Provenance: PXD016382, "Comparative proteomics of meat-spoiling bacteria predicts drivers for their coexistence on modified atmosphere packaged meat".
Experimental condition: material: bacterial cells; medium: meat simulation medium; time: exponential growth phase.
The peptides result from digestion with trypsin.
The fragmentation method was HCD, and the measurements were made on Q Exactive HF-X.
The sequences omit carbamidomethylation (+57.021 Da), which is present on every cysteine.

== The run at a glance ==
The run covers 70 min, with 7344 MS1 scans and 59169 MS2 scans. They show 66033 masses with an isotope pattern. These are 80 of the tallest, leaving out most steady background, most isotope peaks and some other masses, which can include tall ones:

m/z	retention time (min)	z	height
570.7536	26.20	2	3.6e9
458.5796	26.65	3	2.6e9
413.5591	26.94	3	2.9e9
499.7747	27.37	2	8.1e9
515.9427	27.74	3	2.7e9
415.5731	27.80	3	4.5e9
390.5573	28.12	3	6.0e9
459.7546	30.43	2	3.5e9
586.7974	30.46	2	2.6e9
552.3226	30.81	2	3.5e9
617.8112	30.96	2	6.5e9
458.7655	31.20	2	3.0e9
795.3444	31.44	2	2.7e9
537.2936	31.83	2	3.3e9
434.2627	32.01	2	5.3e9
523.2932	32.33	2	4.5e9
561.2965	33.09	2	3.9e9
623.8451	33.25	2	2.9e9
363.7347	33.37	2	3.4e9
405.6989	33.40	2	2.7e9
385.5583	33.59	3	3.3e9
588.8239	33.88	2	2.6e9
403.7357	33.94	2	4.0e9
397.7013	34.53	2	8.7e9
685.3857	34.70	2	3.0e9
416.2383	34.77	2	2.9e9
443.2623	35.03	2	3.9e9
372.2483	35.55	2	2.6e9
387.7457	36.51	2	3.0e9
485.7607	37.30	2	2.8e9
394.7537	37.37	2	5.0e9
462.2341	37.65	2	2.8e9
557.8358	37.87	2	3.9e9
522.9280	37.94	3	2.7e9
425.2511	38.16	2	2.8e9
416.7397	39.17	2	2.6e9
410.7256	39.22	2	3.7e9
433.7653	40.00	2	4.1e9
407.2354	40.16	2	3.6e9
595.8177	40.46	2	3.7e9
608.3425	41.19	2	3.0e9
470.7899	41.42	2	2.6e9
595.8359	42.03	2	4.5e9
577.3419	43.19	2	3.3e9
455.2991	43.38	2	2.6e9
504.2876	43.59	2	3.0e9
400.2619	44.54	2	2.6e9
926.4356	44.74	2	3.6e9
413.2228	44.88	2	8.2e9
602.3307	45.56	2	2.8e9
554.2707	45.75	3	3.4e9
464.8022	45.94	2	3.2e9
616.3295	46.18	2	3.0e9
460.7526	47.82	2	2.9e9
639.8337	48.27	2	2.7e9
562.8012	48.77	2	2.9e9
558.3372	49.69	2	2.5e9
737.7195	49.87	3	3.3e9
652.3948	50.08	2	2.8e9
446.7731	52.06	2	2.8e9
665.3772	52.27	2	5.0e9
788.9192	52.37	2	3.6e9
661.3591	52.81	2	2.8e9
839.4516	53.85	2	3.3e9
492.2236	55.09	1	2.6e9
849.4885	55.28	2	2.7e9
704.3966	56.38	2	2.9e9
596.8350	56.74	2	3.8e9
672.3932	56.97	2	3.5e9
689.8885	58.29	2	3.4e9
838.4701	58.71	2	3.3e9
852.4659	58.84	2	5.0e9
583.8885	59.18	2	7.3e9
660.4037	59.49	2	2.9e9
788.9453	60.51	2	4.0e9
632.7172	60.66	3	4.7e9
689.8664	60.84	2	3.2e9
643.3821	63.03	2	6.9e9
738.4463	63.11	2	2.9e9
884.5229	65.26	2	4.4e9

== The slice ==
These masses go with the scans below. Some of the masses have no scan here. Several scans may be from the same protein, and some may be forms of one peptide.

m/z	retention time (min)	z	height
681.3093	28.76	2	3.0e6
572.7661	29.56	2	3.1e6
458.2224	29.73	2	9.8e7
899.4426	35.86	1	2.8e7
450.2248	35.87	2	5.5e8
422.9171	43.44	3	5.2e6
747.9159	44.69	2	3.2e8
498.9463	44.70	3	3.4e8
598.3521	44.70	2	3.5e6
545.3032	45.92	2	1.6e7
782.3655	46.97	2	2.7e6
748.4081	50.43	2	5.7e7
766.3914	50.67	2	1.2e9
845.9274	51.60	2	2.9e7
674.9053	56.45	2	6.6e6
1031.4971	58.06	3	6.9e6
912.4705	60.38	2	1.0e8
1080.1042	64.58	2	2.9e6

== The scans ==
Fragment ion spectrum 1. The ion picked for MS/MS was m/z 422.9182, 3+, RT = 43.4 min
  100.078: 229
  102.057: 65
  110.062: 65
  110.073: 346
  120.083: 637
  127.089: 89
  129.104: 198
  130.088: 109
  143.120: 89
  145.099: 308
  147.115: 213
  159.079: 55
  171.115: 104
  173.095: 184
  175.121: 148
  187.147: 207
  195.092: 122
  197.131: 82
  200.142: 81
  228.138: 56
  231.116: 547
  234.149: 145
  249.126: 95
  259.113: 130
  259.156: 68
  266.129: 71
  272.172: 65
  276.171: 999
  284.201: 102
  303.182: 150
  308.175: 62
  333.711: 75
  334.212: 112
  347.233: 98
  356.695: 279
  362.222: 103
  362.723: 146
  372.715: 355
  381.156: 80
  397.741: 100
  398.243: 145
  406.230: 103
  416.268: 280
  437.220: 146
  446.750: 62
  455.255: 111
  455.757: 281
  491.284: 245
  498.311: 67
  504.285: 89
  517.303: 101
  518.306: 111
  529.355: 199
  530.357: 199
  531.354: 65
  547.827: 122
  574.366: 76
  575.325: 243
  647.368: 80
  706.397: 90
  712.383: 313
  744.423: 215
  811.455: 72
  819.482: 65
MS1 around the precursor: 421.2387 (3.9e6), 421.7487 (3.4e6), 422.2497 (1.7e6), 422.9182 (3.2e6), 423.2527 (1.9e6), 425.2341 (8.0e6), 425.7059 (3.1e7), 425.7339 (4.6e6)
First choice: ATLGLVHAIDTR, probability 0.99
Source protein: Universal stress protein (BTBSAS_10282, A0A1D2JZV5)
Ions assigned: 175.121 y_1 | 276.171 y_2 | 504.285 y_4 | 575.325 y_5 | 712.383 y_6 | 356.695 y_6^2+ | 811.455 y_7 | 406.230 y_7^2+ | 491.284 y_9^2+ | 547.827 y_10^2+ | 173.095 b_2 | 145.099 a_2 | 284.201 LGL internal | 308.175 VHA internal | 437.220 HAID internal | 110.073 imm. H

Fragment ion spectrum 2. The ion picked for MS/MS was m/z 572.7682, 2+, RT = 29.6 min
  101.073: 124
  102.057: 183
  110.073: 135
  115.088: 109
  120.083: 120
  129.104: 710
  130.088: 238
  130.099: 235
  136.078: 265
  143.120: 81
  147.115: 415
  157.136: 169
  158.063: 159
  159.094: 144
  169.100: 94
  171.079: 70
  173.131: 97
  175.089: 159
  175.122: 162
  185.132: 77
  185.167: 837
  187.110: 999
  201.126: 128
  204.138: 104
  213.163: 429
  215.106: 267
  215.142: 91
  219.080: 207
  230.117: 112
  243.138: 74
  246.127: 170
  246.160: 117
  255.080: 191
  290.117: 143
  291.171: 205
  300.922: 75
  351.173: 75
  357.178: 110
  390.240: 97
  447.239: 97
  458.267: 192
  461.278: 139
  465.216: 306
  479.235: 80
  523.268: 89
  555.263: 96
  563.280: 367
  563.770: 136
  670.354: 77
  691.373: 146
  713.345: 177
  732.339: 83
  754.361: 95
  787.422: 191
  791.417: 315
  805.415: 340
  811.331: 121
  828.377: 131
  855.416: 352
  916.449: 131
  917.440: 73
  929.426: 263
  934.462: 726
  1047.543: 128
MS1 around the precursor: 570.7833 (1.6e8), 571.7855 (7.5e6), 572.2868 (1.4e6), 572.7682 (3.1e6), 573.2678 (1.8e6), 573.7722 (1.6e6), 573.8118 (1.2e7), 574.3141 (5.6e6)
First choice: DVTDHENWK picked at isotope +1, probability 0.99
Source protein: Putative LPXTG-motif cell wall anchor domain-containing protein (BTBSAS_50089, A0A2X0SCA9)
Ions assigned: 147.115 y_1 | 447.239 y_3 | 713.345 y_5 | 357.178 y_5^2+ | 828.377 y_6 | 929.426 y_7 | 465.216 y_7^2+ | 215.106 b_2 | 811.331 b_7 | 129.104 y_1-H2O | 130.088 y_1-NH3 | 187.110 a_2 | 102.057 imm. E | 110.073 imm. H | 159.094 imm. W

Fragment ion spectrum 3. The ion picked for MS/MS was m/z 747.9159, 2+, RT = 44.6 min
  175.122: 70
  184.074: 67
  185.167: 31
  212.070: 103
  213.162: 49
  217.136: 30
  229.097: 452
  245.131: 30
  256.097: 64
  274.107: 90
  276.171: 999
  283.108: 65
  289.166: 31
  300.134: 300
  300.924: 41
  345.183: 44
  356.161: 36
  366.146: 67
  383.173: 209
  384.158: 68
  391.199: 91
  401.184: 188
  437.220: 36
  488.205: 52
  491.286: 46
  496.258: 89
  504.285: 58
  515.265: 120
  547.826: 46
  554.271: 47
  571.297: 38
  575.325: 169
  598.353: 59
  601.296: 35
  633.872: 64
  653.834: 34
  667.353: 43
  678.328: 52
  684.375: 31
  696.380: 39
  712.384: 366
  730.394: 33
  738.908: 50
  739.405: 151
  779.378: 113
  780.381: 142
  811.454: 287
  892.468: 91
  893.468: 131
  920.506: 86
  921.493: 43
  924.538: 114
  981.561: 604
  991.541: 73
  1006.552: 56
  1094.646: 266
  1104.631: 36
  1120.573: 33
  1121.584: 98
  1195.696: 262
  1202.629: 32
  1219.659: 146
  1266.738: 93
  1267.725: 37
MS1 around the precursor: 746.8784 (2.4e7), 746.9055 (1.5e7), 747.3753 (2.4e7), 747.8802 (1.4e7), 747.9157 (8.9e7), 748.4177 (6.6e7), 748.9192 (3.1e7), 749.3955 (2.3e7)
Relative to scan 1, the neutral mass is about 228.08 Da heavier. Recurring here: that scan's y_1, y_2, y_4, y_5, y_6, y_7, y_9^2+ and y_10^2+. Shifted by that mass: scan 1's b_2 to 401.184 (b_4 here).
First choice: NNATLGLVHAIDTR, probability 0.99
Source protein: Universal stress protein (BTBSAS_10282, A0A1D2JZV5)
Ions assigned: 175.122 y_1 | 276.171 y_2 | 391.199 y_3 | 504.285 y_4 | 575.325 y_5 | 712.384 y_6 | 811.454 y_7 | 924.538 y_8 | 981.561 y_9 | 491.286 y_9^2+ | 1094.646 y_10 | 547.826 y_10^2+ | 1195.696 y_11 | 598.353 y_11^2+ | 1266.738 y_12 | 633.872 y_12^2+ | 229.097 b_2 | 300.134 b_3 | 401.184 b_4 | 571.297 b_6 | 684.375 b_7 | 920.506 b_9 | 991.541 b_10 | 1104.631 b_11 | 1219.659 b_12 | 212.070 b_2-NH3 | 283.108 b_3-NH3 | 383.173 b_4-H2O | 384.158 b_4-NH3 | 496.258 b_5-H2O | 667.353 b_7-NH3 | 1202.629 b_12-NH3 | 738.908 prec-H2O^2+ | 739.405 prec-NH3^2+ | 185.167 LV-CO internal | 213.162 LV internal | 437.220 HAID internal

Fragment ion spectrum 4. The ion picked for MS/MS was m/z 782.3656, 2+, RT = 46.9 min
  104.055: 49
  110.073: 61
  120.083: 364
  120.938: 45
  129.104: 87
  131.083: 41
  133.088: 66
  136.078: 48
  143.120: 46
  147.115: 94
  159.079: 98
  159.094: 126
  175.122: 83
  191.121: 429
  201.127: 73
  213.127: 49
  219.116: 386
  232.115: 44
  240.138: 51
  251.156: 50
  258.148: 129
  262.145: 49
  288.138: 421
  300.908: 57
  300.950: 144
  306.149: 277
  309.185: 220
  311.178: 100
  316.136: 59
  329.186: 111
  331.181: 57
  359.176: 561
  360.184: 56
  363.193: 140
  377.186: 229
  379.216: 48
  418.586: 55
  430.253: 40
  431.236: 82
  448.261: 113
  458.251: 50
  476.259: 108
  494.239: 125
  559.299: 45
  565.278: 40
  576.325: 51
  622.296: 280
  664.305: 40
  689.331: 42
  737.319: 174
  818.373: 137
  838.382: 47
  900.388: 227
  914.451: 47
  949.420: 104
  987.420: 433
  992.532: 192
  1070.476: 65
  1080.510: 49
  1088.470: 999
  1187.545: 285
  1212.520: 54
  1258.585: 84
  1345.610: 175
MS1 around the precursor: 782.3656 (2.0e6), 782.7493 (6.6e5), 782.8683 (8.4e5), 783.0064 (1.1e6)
First choice: AFSAVTSYDGAMTDK, probability 0.99
Source protein: Universal stress protein (BTBSAS_10282, A0A1D2JZV5)
Ions assigned: 147.115 y_1 | 262.145 y_2 | 363.193 y_3 | 494.239 y_4 | 565.278 y_5 | 622.296 y_6 | 737.319 y_7 | 900.388 y_8 | 987.420 y_9 | 1088.470 y_10 | 1187.545 y_11 | 1258.585 y_12 | 1345.610 y_13 | 219.116 b_2 | 306.149 b_3 | 377.186 b_4 | 476.259 b_5 | 129.104 y_1-H2O | 664.305 y_13-H2O^2+ | 288.138 b_3-H2O | 359.176 b_4-H2O | 458.251 b_5-H2O | 559.299 b_6-H2O | 191.121 a_2 | 448.261 a_5 | 131.083 SA-CO internal | 159.079 SA internal | 201.127 VT internal | 240.138 SAV-H2O internal | 258.148 SAV internal | 104.055 imm. M | 120.083 imm. F | 136.078 imm. Y

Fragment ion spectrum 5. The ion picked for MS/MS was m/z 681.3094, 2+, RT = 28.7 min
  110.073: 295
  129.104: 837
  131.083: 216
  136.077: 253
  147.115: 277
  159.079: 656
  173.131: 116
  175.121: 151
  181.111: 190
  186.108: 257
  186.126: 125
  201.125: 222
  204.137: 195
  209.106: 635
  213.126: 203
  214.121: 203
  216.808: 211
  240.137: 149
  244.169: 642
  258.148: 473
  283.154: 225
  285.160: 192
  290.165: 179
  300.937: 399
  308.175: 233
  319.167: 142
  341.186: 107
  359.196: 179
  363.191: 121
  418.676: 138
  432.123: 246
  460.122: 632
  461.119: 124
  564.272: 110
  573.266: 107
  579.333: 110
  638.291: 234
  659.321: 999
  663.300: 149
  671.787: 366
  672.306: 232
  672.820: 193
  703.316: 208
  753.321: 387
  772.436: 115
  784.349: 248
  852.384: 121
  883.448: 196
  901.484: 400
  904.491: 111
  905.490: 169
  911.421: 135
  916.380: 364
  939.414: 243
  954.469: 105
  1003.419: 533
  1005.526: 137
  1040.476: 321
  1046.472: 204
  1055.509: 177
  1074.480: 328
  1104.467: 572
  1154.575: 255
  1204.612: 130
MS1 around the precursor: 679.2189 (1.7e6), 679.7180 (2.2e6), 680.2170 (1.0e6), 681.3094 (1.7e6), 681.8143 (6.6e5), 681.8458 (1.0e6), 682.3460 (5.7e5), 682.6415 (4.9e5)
First choice: SAVTSYDGAM(+15.99)TDK, probability 0.99
Source protein: Universal stress protein (BTBSAS_10282, A0A1D2JZV5)
Ions assigned: 147.115 y_1 | 363.191 y_3 | 638.291 y_6 | 753.321 y_7 | 916.380 y_8 | 1003.419 y_9 | 1104.467 y_10 | 159.079 b_2 | 258.148 b_3 | 359.196 b_4 | 852.384 b_9 | 129.104 y_1-H2O | 939.414 y_9-CH4SO | 240.137 b_3-H2O | 341.186 b_4-H2O | 131.083 a_2 | 672.306 prec-H2O^2+ | 136.077 imm. Y

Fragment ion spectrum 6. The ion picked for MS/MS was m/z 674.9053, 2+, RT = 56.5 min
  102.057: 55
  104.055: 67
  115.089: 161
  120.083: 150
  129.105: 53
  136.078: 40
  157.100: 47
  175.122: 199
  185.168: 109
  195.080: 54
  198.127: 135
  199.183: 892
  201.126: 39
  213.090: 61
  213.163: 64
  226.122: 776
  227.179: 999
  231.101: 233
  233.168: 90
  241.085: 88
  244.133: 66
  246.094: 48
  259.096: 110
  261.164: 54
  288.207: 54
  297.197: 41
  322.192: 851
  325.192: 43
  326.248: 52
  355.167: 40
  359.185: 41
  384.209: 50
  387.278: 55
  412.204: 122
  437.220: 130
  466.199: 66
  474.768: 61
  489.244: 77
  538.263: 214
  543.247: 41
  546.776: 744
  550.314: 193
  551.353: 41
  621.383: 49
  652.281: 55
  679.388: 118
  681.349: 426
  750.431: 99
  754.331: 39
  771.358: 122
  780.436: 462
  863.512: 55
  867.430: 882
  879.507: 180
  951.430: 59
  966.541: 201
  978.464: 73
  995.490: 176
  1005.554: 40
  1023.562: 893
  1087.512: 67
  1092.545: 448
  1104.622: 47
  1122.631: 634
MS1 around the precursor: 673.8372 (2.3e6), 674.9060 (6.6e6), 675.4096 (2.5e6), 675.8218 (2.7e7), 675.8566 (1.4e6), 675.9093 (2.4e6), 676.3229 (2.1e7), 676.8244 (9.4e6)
First choice: LLVGSVTEYVIR, probability 0.99
Source protein: Universal stress protein (BTBSAS_10282, A0A1D2JZV5)
Ions assigned: 175.122 y_1 | 288.207 y_2 | 387.278 y_3 | 679.388 y_5 | 780.436 y_6 | 879.507 y_7 | 966.541 y_8 | 1023.562 y_9 | 1122.631 y_10 | 227.179 b_2 | 326.248 b_3 | 474.768 y_8-H2O^2+ | 1005.554 y_9-H2O | 1104.622 y_10-H2O | 199.183 a_2 | 226.122 VGS-H2O internal | 244.133 VGS internal | 102.057 imm. E | 136.078 imm. Y
Likely also present: EEPQWMLDFR (2+, m/z 675.82): 259.096 b_2 | 322.192 y_2 | 437.220 y_3 | 681.349 y_5 | 867.430 y_6 | 995.490 y_7 | 1092.545 y_8

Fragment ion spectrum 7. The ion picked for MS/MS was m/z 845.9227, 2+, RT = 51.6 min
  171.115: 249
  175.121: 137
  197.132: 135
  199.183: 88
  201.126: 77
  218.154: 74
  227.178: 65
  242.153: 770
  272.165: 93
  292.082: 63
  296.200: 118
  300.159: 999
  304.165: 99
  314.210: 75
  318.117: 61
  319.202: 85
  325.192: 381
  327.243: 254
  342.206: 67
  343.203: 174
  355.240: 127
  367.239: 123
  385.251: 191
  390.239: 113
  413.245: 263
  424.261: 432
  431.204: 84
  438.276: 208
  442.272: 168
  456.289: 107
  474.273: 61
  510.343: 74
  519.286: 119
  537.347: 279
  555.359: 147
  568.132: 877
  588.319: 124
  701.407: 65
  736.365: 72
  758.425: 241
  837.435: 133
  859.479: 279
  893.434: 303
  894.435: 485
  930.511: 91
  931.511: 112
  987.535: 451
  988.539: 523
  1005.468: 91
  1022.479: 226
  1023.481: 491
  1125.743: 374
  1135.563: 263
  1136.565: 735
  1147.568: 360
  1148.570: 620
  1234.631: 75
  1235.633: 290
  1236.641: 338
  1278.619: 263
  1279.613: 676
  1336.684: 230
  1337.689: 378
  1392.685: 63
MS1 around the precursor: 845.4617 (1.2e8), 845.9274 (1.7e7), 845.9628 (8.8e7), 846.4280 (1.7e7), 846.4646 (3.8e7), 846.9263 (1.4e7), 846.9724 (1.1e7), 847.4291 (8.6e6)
First choice: ADLIMCGATGLNAVER, probability 0.90
Source protein: Universal stress protein (BTBSAS_10282, A0A1D2JZV5)
Ions assigned: 175.121 y_1 | 304.165 y_2 | 474.273 y_4 | 588.319 y_5 | 701.407 y_6 | 758.425 y_7 | 859.479 y_8 | 930.511 y_9 | 987.535 y_10 | 1147.568 y_11 | 1278.619 y_12 | 300.159 b_3 | 413.245 b_4 | 272.165 a_3 | 385.251 a_4 | 342.206 DLI internal | 343.203 ATGL internal | 988.539 y_10 13C

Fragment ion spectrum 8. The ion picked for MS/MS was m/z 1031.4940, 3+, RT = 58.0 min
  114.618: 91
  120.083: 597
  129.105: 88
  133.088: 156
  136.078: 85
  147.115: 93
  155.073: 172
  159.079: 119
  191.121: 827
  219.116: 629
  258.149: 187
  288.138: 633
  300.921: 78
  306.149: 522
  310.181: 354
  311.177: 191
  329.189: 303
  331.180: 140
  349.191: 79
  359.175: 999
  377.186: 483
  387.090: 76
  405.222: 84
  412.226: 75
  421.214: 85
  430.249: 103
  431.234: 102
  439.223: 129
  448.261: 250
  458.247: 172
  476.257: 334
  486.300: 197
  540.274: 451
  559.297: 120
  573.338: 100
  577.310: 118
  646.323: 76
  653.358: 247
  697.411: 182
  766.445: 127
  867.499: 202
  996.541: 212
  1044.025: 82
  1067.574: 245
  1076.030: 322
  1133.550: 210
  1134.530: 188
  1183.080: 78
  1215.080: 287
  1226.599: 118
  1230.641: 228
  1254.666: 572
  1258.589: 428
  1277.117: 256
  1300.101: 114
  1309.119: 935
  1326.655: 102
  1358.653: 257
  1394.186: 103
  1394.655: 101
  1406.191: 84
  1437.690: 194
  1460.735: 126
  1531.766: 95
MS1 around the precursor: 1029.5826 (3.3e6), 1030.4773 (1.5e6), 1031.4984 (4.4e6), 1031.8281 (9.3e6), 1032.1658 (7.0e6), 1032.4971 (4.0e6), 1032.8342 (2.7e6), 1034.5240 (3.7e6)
Relative to scan 4, the neutral mass is about 1528.74 Da heavier. Shared peaks include that scan's b_2, b_3, b_4, b_5 and y_1.
First choice: AFSAVTSYDGAM(+15.99)TDKATEYAETLLTEYK, probability 0.99
Source protein: Universal stress protein (BTBSAS_10282, A0A1D2JZV5)
Ions assigned: 147.115 y_1 | 310.181 y_2 | 439.223 y_3 | 540.274 y_4 | 653.358 y_5 | 766.445 y_6 | 867.499 y_7 | 996.541 y_8 | 1067.574 y_9 | 1230.641 y_10 | 1460.735 y_12 | 1531.766 y_13 | 1076.030 y_19^2+ | 1133.550 y_20^2+ | 1215.080 y_21^2+ | 1258.589 y_22^2+ | 1309.119 y_23^2+ | 1358.653 y_24^2+ | 1437.690 y_26^2+ | 219.116 b_2 | 306.149 b_3 | 377.186 b_4 | 476.257 b_5 | 577.310 b_6 | 1277.117 b_24^2+ | 129.105 y_1-H2O | 421.214 y_3-H2O | 1044.025 y_19-CH4SO^2+ | 1183.080 y_21-CH4SO^2+ | 1226.599 y_22-CH4SO^2+ | 1300.101 y_23-H2O^2+ | 1326.655 y_24-CH4SO^2+ | 288.138 b_3-H2O | 359.175 b_4-H2O | 458.247 b_5-H2O | 559.297 b_6-H2O | 646.323 b_7-H2O | 191.121 a_2 | 349.191 a_4 | 448.261 a_5 | 159.079 SA internal | 258.149 SAV internal | 405.222 FSAV internal | 120.083 imm. F | 136.078 imm. Y

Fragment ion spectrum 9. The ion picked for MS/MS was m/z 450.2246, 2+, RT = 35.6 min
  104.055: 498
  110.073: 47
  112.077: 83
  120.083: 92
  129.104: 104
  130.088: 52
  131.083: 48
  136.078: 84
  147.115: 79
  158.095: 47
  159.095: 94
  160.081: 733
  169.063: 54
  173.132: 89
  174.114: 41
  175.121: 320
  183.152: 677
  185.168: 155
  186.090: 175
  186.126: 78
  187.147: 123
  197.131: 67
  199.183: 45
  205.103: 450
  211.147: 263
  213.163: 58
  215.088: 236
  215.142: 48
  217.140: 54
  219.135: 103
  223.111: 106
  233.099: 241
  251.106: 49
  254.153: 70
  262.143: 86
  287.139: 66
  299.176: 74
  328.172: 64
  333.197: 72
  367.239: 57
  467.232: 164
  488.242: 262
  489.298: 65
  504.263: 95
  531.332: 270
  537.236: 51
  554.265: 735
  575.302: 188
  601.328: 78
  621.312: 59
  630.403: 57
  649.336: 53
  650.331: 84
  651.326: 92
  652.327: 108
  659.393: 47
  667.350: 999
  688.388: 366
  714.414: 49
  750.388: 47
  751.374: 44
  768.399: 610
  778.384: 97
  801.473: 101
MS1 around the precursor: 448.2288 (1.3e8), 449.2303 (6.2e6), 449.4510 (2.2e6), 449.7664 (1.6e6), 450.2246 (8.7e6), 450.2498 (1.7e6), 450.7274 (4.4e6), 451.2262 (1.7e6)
First choice: MTLSYER, probability 0.99
Source protein: Universal stress protein (BTBSAS_10282, A0A1D2JZV5)
Ions assigned: 175.121 y_1 | 467.232 y_3 | 554.265 y_4 | 667.350 y_5 | 768.399 y_6 | 233.099 b_2 | 158.095 y_1-NH3 | 287.139 y_2-NH3 | 537.236 y_4-NH3 | 649.336 y_5-H2O | 750.388 y_6-H2O | 751.374 y_6-NH3 | 215.088 b_2-H2O | 328.172 b_3-H2O | 205.103 a_2 | 187.147 TL-CO internal | 197.131 TL-H2O internal | 215.142 TL internal | 223.111 SY-CO internal | 251.106 SY internal | 104.055 imm. M | 136.078 imm. Y

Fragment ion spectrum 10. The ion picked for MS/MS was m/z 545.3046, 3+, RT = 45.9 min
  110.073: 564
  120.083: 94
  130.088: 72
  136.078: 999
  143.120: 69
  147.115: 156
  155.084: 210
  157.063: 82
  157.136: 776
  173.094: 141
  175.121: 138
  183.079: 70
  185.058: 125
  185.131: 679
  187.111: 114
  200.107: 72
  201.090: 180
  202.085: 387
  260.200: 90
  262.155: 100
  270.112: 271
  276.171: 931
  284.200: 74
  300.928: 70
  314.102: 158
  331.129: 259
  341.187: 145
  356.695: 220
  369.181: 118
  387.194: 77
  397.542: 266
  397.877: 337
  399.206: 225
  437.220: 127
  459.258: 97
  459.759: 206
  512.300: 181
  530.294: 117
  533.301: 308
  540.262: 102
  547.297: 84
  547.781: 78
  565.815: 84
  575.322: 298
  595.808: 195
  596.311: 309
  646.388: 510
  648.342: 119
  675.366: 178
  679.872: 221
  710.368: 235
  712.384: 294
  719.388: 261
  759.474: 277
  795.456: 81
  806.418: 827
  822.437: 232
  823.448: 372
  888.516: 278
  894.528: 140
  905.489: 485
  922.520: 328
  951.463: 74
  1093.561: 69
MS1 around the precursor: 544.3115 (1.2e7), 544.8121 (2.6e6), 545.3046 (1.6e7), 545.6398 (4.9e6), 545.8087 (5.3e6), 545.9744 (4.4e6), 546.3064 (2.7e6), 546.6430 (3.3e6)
First choice: RN(-17.03)NATLGLVHAIDTR, probability 0.35 or RNN(-17.03)ATLGLVHAIDTR, probability 0.35
Localization is not certain.
Source protein: Universal stress protein (BTBSAS_10282, A0A1D2JZV5), if the peptide is right
Ions assigned for the leading candidate: 175.121 y_1 | 276.171 y_2 | 575.322 y_5 | 712.384 y_6 | 356.695 y_6^2+ | 540.262 b_5 | 710.368 b_7 | 823.448 b_8 | 922.520 b_9 | 530.294 b_10^2+ | 565.815 b_11^2+ | 679.872 b_13^2+ | 905.489 b_9-NH3 | 795.456 a_8 | 894.528 a_9 | 284.200 LGL internal | 437.220 HAID internal | 110.073 imm. H

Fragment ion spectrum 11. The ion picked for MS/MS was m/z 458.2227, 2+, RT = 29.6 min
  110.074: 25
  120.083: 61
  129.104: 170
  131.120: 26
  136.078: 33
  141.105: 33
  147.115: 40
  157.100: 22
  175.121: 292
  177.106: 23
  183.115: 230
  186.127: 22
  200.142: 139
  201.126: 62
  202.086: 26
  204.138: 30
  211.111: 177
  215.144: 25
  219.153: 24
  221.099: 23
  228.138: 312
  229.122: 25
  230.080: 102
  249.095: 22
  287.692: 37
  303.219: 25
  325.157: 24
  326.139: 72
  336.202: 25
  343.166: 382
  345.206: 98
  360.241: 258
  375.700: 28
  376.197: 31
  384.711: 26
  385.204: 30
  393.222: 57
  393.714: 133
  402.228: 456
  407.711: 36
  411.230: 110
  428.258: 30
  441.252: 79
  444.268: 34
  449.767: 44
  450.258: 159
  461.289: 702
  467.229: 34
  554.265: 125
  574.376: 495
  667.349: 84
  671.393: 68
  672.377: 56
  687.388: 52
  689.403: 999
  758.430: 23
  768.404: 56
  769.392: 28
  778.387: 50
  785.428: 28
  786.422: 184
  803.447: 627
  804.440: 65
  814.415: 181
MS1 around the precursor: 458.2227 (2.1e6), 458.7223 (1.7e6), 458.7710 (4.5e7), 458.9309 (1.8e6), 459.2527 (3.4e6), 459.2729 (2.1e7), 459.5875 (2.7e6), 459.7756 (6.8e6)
Compared with scan 9, this peptide measures about 16.00 Da heavier. Shared peaks include that scan's y_1, y_3, y_4, y_5 and y_6. Moved by the same mass: scan 9's b_2 to 249.095.
First choice: M(+15.99)TLSYER, probability 0.90
Source protein: Universal stress protein (BTBSAS_10282, A0A1D2JZV5)
Ions assigned: 175.121 y_1 | 467.229 y_3 | 554.265 y_4 | 667.349 y_5 | 768.404 y_6 | 384.711 y_6^2+ | 249.095 b_2 | 375.700 y_6-H2O^2+ | 376.197 y_6-NH3^2+ | 221.099 a_2 | 136.078 imm. Y

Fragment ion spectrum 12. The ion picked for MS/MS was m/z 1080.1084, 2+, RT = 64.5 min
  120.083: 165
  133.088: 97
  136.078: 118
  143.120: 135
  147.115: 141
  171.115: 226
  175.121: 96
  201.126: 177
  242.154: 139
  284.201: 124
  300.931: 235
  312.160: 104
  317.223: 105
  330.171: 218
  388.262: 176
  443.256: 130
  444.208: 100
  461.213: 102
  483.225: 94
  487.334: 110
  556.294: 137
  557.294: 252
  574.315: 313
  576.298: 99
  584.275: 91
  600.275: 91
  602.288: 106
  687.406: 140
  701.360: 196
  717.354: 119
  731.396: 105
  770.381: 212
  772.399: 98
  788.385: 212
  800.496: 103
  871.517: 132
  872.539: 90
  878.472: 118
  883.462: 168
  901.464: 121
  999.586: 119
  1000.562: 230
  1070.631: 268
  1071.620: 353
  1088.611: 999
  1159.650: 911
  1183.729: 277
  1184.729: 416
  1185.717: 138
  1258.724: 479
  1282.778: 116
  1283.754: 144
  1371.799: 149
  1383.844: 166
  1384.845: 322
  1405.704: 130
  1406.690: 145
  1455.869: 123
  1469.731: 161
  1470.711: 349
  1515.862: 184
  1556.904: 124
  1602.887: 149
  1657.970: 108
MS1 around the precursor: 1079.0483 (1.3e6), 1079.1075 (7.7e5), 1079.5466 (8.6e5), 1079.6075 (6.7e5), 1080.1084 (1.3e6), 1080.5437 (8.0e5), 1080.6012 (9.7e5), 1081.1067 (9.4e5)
First choice: AVISGESGSLVAPLFDEVLQK, probability 0.90
Source protein: Putative LPXTG-motif cell wall anchor domain-containing protein (BTBSAS_50089, A0A2X0SCA9)
Ions assigned: 147.115 y_1 | 388.262 y_3 | 487.334 y_4 | 731.396 y_6 | 878.472 y_7 | 1088.611 y_9 | 1159.650 y_10 | 1258.724 y_11 | 1371.799 y_12 | 1515.862 y_14 | 1602.887 y_15 | 171.115 b_2 | 284.201 b_3 | 557.294 b_6 | 701.360 b_8 | 788.385 b_9 | 901.464 b_10 | 1000.562 b_11 | 770.381 b_9-H2O | 883.462 b_10-H2O | 143.120 a_2 | 201.126 IS internal | 242.154 LQ internal | 602.288 PLFDE internal | 120.083 imm. F

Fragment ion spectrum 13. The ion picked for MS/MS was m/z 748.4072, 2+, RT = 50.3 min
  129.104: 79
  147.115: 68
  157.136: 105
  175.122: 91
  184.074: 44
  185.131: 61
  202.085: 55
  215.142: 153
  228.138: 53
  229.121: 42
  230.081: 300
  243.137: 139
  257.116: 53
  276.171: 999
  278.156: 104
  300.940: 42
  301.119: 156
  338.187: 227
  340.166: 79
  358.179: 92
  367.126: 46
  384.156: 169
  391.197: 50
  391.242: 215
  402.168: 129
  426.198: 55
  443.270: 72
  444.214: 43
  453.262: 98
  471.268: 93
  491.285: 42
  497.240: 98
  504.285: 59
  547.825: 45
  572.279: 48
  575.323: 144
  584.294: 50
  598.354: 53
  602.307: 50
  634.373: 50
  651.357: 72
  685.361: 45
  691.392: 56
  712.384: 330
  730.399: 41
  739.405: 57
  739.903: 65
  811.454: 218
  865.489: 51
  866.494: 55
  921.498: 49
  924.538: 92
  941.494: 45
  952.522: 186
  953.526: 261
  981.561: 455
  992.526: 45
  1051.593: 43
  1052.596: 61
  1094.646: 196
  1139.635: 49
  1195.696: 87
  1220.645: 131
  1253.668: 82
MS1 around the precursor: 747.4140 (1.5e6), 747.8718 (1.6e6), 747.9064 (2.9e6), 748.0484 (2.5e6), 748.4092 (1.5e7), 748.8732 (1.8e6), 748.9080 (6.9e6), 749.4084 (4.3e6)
Relative to scan 3, the neutral mass is about 0.98 Da heavier. Recurring here: scan 3's y_7, y_8, y_9, y_9^2+, y_10, y_10^2+, y_11 and y_11^2+. Moved by the same mass: that scan's b_2 to 230.081, b_3 to 301.119, b_4 to 402.168, b_6 to 572.279, b_7 to 685.361.
First choice: N(+0.98)NATLGLVHAIDTR, probability 0.70 or NN(+0.98)ATLGLVHAIDTR, probability 0.30
Localization is not certain.
Source protein: Universal stress protein (BTBSAS_10282, A0A1D2JZV5)
Ions assigned for the leading candidate: 175.122 y_1 | 276.171 y_2 | 391.197 y_3 | 504.285 y_4 | 575.323 y_5 | 712.384 y_6 | 811.454 y_7 | 924.538 y_8 | 981.561 y_9 | 491.285 y_9^2+ | 1094.646 y_10 | 547.825 y_10^2+ | 1195.696 y_11 | 598.354 y_11^2+ | 230.081 b_2 | 301.119 b_3 | 402.168 b_4 | 572.279 b_6 | 685.361 b_7 | 921.498 b_9 | 992.526 b_10 | 1220.645 b_12 | 384.156 b_4-H2O | 497.240 b_5-H2O | 602.307 b_12-NH3^2+ | 202.085 a_2 | 739.405 prec-H2O^2+ | 157.136 AI-CO internal | 185.131 AI internal | 215.142 TL internal | 229.121 ID internal | 739.903 prec-H2O^2+ 13C

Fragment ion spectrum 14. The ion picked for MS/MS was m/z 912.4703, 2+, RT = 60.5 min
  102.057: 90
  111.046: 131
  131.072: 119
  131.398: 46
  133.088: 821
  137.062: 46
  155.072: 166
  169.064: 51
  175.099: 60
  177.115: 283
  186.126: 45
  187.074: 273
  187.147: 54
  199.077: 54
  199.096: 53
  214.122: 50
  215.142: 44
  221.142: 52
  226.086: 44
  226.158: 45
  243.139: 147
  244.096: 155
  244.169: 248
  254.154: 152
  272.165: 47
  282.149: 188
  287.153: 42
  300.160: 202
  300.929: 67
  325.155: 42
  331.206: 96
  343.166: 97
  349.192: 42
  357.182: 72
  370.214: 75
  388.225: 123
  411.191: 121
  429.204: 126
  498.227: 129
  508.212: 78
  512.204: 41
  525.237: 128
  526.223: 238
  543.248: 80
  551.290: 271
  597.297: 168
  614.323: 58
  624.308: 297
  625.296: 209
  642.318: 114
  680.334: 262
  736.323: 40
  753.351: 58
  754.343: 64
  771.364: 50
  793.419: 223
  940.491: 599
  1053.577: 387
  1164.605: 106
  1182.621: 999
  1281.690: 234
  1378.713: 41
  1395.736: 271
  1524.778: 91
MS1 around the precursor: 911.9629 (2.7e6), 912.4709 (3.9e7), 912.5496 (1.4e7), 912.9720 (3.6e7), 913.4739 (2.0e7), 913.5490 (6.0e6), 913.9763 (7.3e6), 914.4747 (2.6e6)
First choice: EGLENVEIFIEYGSPK, probability 0.99
Source protein: Universal stress protein (BTBSAS_10282, A0A1D2JZV5)
Ions assigned: 244.169 y_2 | 331.206 y_3 | 388.225 y_4 | 551.290 y_5 | 680.334 y_6 | 793.419 y_7 | 940.491 y_8 | 1053.577 y_9 | 1182.621 y_10 | 1281.690 y_11 | 1395.736 y_12 | 1524.778 y_13 | 187.074 b_2 | 300.160 b_3 | 429.204 b_4 | 543.248 b_5 | 642.318 b_6 | 771.364 b_7 | 226.158 y_2-H2O | 370.214 y_4-H2O | 1164.605 y_10-H2O | 1378.713 y_12-NH3 | 169.064 b_2-H2O | 282.149 b_3-H2O | 411.191 b_4-H2O | 525.237 b_5-H2O | 526.223 b_5-NH3 | 624.308 b_6-H2O | 625.296 b_6-NH3 | 753.351 b_7-H2O | 754.343 b_7-NH3 | 102.057 a_1 | 272.165 a_3 | 614.323 a_6 | 186.126 NV-CO internal | 214.122 NV internal | 215.142 LE-CO internal | 226.086 EN-H2O internal | 243.139 LE internal | 244.096 EN internal | 325.155 ENV-H2O internal | 343.166 ENV internal | 357.182 LEN internal

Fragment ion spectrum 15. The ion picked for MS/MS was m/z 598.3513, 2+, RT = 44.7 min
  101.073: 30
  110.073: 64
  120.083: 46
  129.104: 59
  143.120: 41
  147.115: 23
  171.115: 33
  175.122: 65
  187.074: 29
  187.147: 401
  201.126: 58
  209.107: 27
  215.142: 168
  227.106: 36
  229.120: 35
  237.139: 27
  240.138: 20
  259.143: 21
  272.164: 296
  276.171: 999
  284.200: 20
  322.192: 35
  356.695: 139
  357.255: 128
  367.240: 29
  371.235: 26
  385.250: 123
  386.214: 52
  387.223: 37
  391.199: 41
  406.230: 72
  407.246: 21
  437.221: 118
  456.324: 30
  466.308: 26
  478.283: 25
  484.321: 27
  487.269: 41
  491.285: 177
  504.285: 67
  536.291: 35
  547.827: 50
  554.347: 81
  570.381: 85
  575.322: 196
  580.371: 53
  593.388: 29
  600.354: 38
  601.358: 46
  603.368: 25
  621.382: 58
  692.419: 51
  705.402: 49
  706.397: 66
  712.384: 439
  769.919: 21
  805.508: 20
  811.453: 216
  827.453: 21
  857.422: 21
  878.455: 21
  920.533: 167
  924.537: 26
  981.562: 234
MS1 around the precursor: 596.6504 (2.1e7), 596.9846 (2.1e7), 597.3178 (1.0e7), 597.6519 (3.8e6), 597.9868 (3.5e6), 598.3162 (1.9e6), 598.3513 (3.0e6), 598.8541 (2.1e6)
Relative to scan 1, the neutral mass is about 71.04 Da lighter. Recurring here: scan 1's y_4, y_5, y_6, y_6^2+, y_7, y_7^2+, y_9^2+ and y_10^2+.
First choice: TLGLVHAIDTR, probability 0.99
Source protein: Universal stress protein (BTBSAS_10282, A0A1D2JZV5)
Ions assigned: 175.122 y_1 | 276.171 y_2 | 391.199 y_3 | 504.285 y_4 | 575.322 y_5 | 712.384 y_6 | 356.695 y_6^2+ | 811.453 y_7 | 406.230 y_7^2+ | 924.537 y_8 | 981.562 y_9 | 491.285 y_9^2+ | 547.827 y_10^2+ | 215.142 b_2 | 272.164 b_3 | 385.250 b_4 | 484.321 b_5 | 621.382 b_6 | 692.419 b_7 | 805.508 b_8 | 920.533 b_9 | 259.143 y_2-NH3 | 367.240 b_4-H2O | 466.308 b_5-H2O | 603.368 b_6-H2O | 187.147 a_2 | 357.255 a_4 | 456.324 a_5 | 593.388 a_6 | 143.120 LG-CO internal | 171.115 LG internal | 201.126 ID-CO internal | 209.107 HA internal | 229.120 ID internal | 237.139 VH internal | 284.200 LGL internal | 322.192 HAI internal | 407.246 GLVH internal | 437.221 HAID internal | 110.073 imm. H

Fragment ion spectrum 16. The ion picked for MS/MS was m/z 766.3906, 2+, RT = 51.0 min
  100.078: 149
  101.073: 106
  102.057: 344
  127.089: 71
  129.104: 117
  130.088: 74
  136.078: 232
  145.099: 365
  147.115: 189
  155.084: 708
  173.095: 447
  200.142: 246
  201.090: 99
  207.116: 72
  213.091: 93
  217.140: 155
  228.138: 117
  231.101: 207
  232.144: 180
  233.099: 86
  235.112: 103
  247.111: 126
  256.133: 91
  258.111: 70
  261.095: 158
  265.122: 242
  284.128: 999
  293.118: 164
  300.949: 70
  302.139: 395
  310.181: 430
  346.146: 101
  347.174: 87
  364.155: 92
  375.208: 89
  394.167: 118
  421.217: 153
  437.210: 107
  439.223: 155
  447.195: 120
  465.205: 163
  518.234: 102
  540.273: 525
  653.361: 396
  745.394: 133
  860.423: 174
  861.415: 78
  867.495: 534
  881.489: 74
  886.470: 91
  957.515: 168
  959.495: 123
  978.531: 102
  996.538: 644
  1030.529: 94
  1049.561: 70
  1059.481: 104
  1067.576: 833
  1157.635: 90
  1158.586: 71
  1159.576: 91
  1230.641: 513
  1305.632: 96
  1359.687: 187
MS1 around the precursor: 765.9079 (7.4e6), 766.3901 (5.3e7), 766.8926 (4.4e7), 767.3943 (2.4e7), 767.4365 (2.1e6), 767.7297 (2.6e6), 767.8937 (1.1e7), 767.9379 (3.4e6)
Against scan 8, the neutral mass is about 1560.69 Da lighter. Shared peaks include that scan's y_2, y_3, y_4, y_5, y_7, y_8, y_9 and y_10.
First choice: ATEYAETLLTEYK, probability 0.99
Source protein: Universal stress protein (BTBSAS_10282, A0A1D2JZV5)
Ions assigned: 147.115 y_1 | 310.181 y_2 | 439.223 y_3 | 540.273 y_4 | 653.361 y_5 | 867.495 y_7 | 996.538 y_8 | 1067.576 y_9 | 1230.641 y_10 | 1359.687 y_11 | 173.095 b_2 | 302.139 b_3 | 465.205 b_4 | 129.104 y_1-H2O | 130.088 y_1-NH3 | 421.217 y_3-H2O | 978.531 y_8-H2O | 1049.561 y_9-H2O | 155.084 b_2-H2O | 284.128 b_3-H2O | 447.195 b_4-H2O | 518.234 b_5-H2O | 861.415 b_8-H2O | 145.099 a_2 | 437.210 a_4 | 201.090 AE internal | 207.116 YA-CO internal | 213.091 TE-H2O internal | 231.101 TE internal | 235.112 YA internal | 265.122 EY-CO internal | 293.118 EY internal | 346.146 EYA-H2O internal | 364.155 EYA internal | 394.167 TEY internal | 102.057 imm. E | 136.078 imm. Y

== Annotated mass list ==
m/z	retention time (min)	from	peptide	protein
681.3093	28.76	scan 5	SAVTSYDGAM(+15.99)TDK	Universal stress protein (A0A1D2JZV5)
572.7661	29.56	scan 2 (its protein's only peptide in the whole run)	DVTDHENWK picked at isotope +1	Putative LPXTG-motif cell wall anchor domain-containing protein (A0A2X0SCA9) (rests on one peptide)
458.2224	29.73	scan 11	M(+15.99)TLSYER	Universal stress protein (A0A1D2JZV5)
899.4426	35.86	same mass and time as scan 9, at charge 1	MTLSYER	Universal stress protein (A0A1D2JZV5)
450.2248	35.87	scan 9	MTLSYER	Universal stress protein (A0A1D2JZV5)
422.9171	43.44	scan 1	ATLGLVHAIDTR	Universal stress protein (A0A1D2JZV5)
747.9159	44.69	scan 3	NNATLGLVHAIDTR	Universal stress protein (A0A1D2JZV5)
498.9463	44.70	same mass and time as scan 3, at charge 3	NNATLGLVHAIDTR	Universal stress protein (A0A1D2JZV5)
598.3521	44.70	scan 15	TLGLVHAIDTR	Universal stress protein (A0A1D2JZV5)
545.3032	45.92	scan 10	RN(-17.03)NATLGLVHAIDTR (only a guess)	Universal stress protein (A0A1D2JZV5), if the peptide is right
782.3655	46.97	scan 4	AFSAVTSYDGAMTDK	Universal stress protein (A0A1D2JZV5)
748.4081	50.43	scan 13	N(+0.98)NATLGLVHAIDTR (site uncertain)	Universal stress protein (A0A1D2JZV5)
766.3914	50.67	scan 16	ATEYAETLLTEYK	Universal stress protein (A0A1D2JZV5)
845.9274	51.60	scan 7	ADLIMCGATGLNAVER	Universal stress protein (A0A1D2JZV5)
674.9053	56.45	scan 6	LLVGSVTEYVIR	Universal stress protein (A0A1D2JZV5)
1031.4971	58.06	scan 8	AFSAVTSYDGAM(+15.99)TDKATEYAETLLTEYK	Universal stress protein (A0A1D2JZV5)
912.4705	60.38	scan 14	EGLENVEIFIEYGSPK	Universal stress protein (A0A1D2JZV5)
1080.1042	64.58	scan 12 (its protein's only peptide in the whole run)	AVISGESGSLVAPLFDEVLQK	Putative LPXTG-motif cell wall anchor domain-containing protein (A0A2X0SCA9) (rests on one peptide)

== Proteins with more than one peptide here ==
- Scans 1, 3, 4, 5, 6, 7, 8, 9, 11, 13, 14, 15 and 16: 11 peptides of Universal stress protein (BTBSAS_10282, A0A1D2JZV5). These scans cover residues 1-7, 32-73, 79-94 and 107-134 of its 153 residues. Scan 10 may belong here too.
- Scans 2 and 12: 2 peptides of Putative LPXTG-motif cell wall anchor domain-containing protein (BTBSAS_50089, A0A2X0SCA9). These scans cover residues 401-421 and 558-566 of its 1123 residues.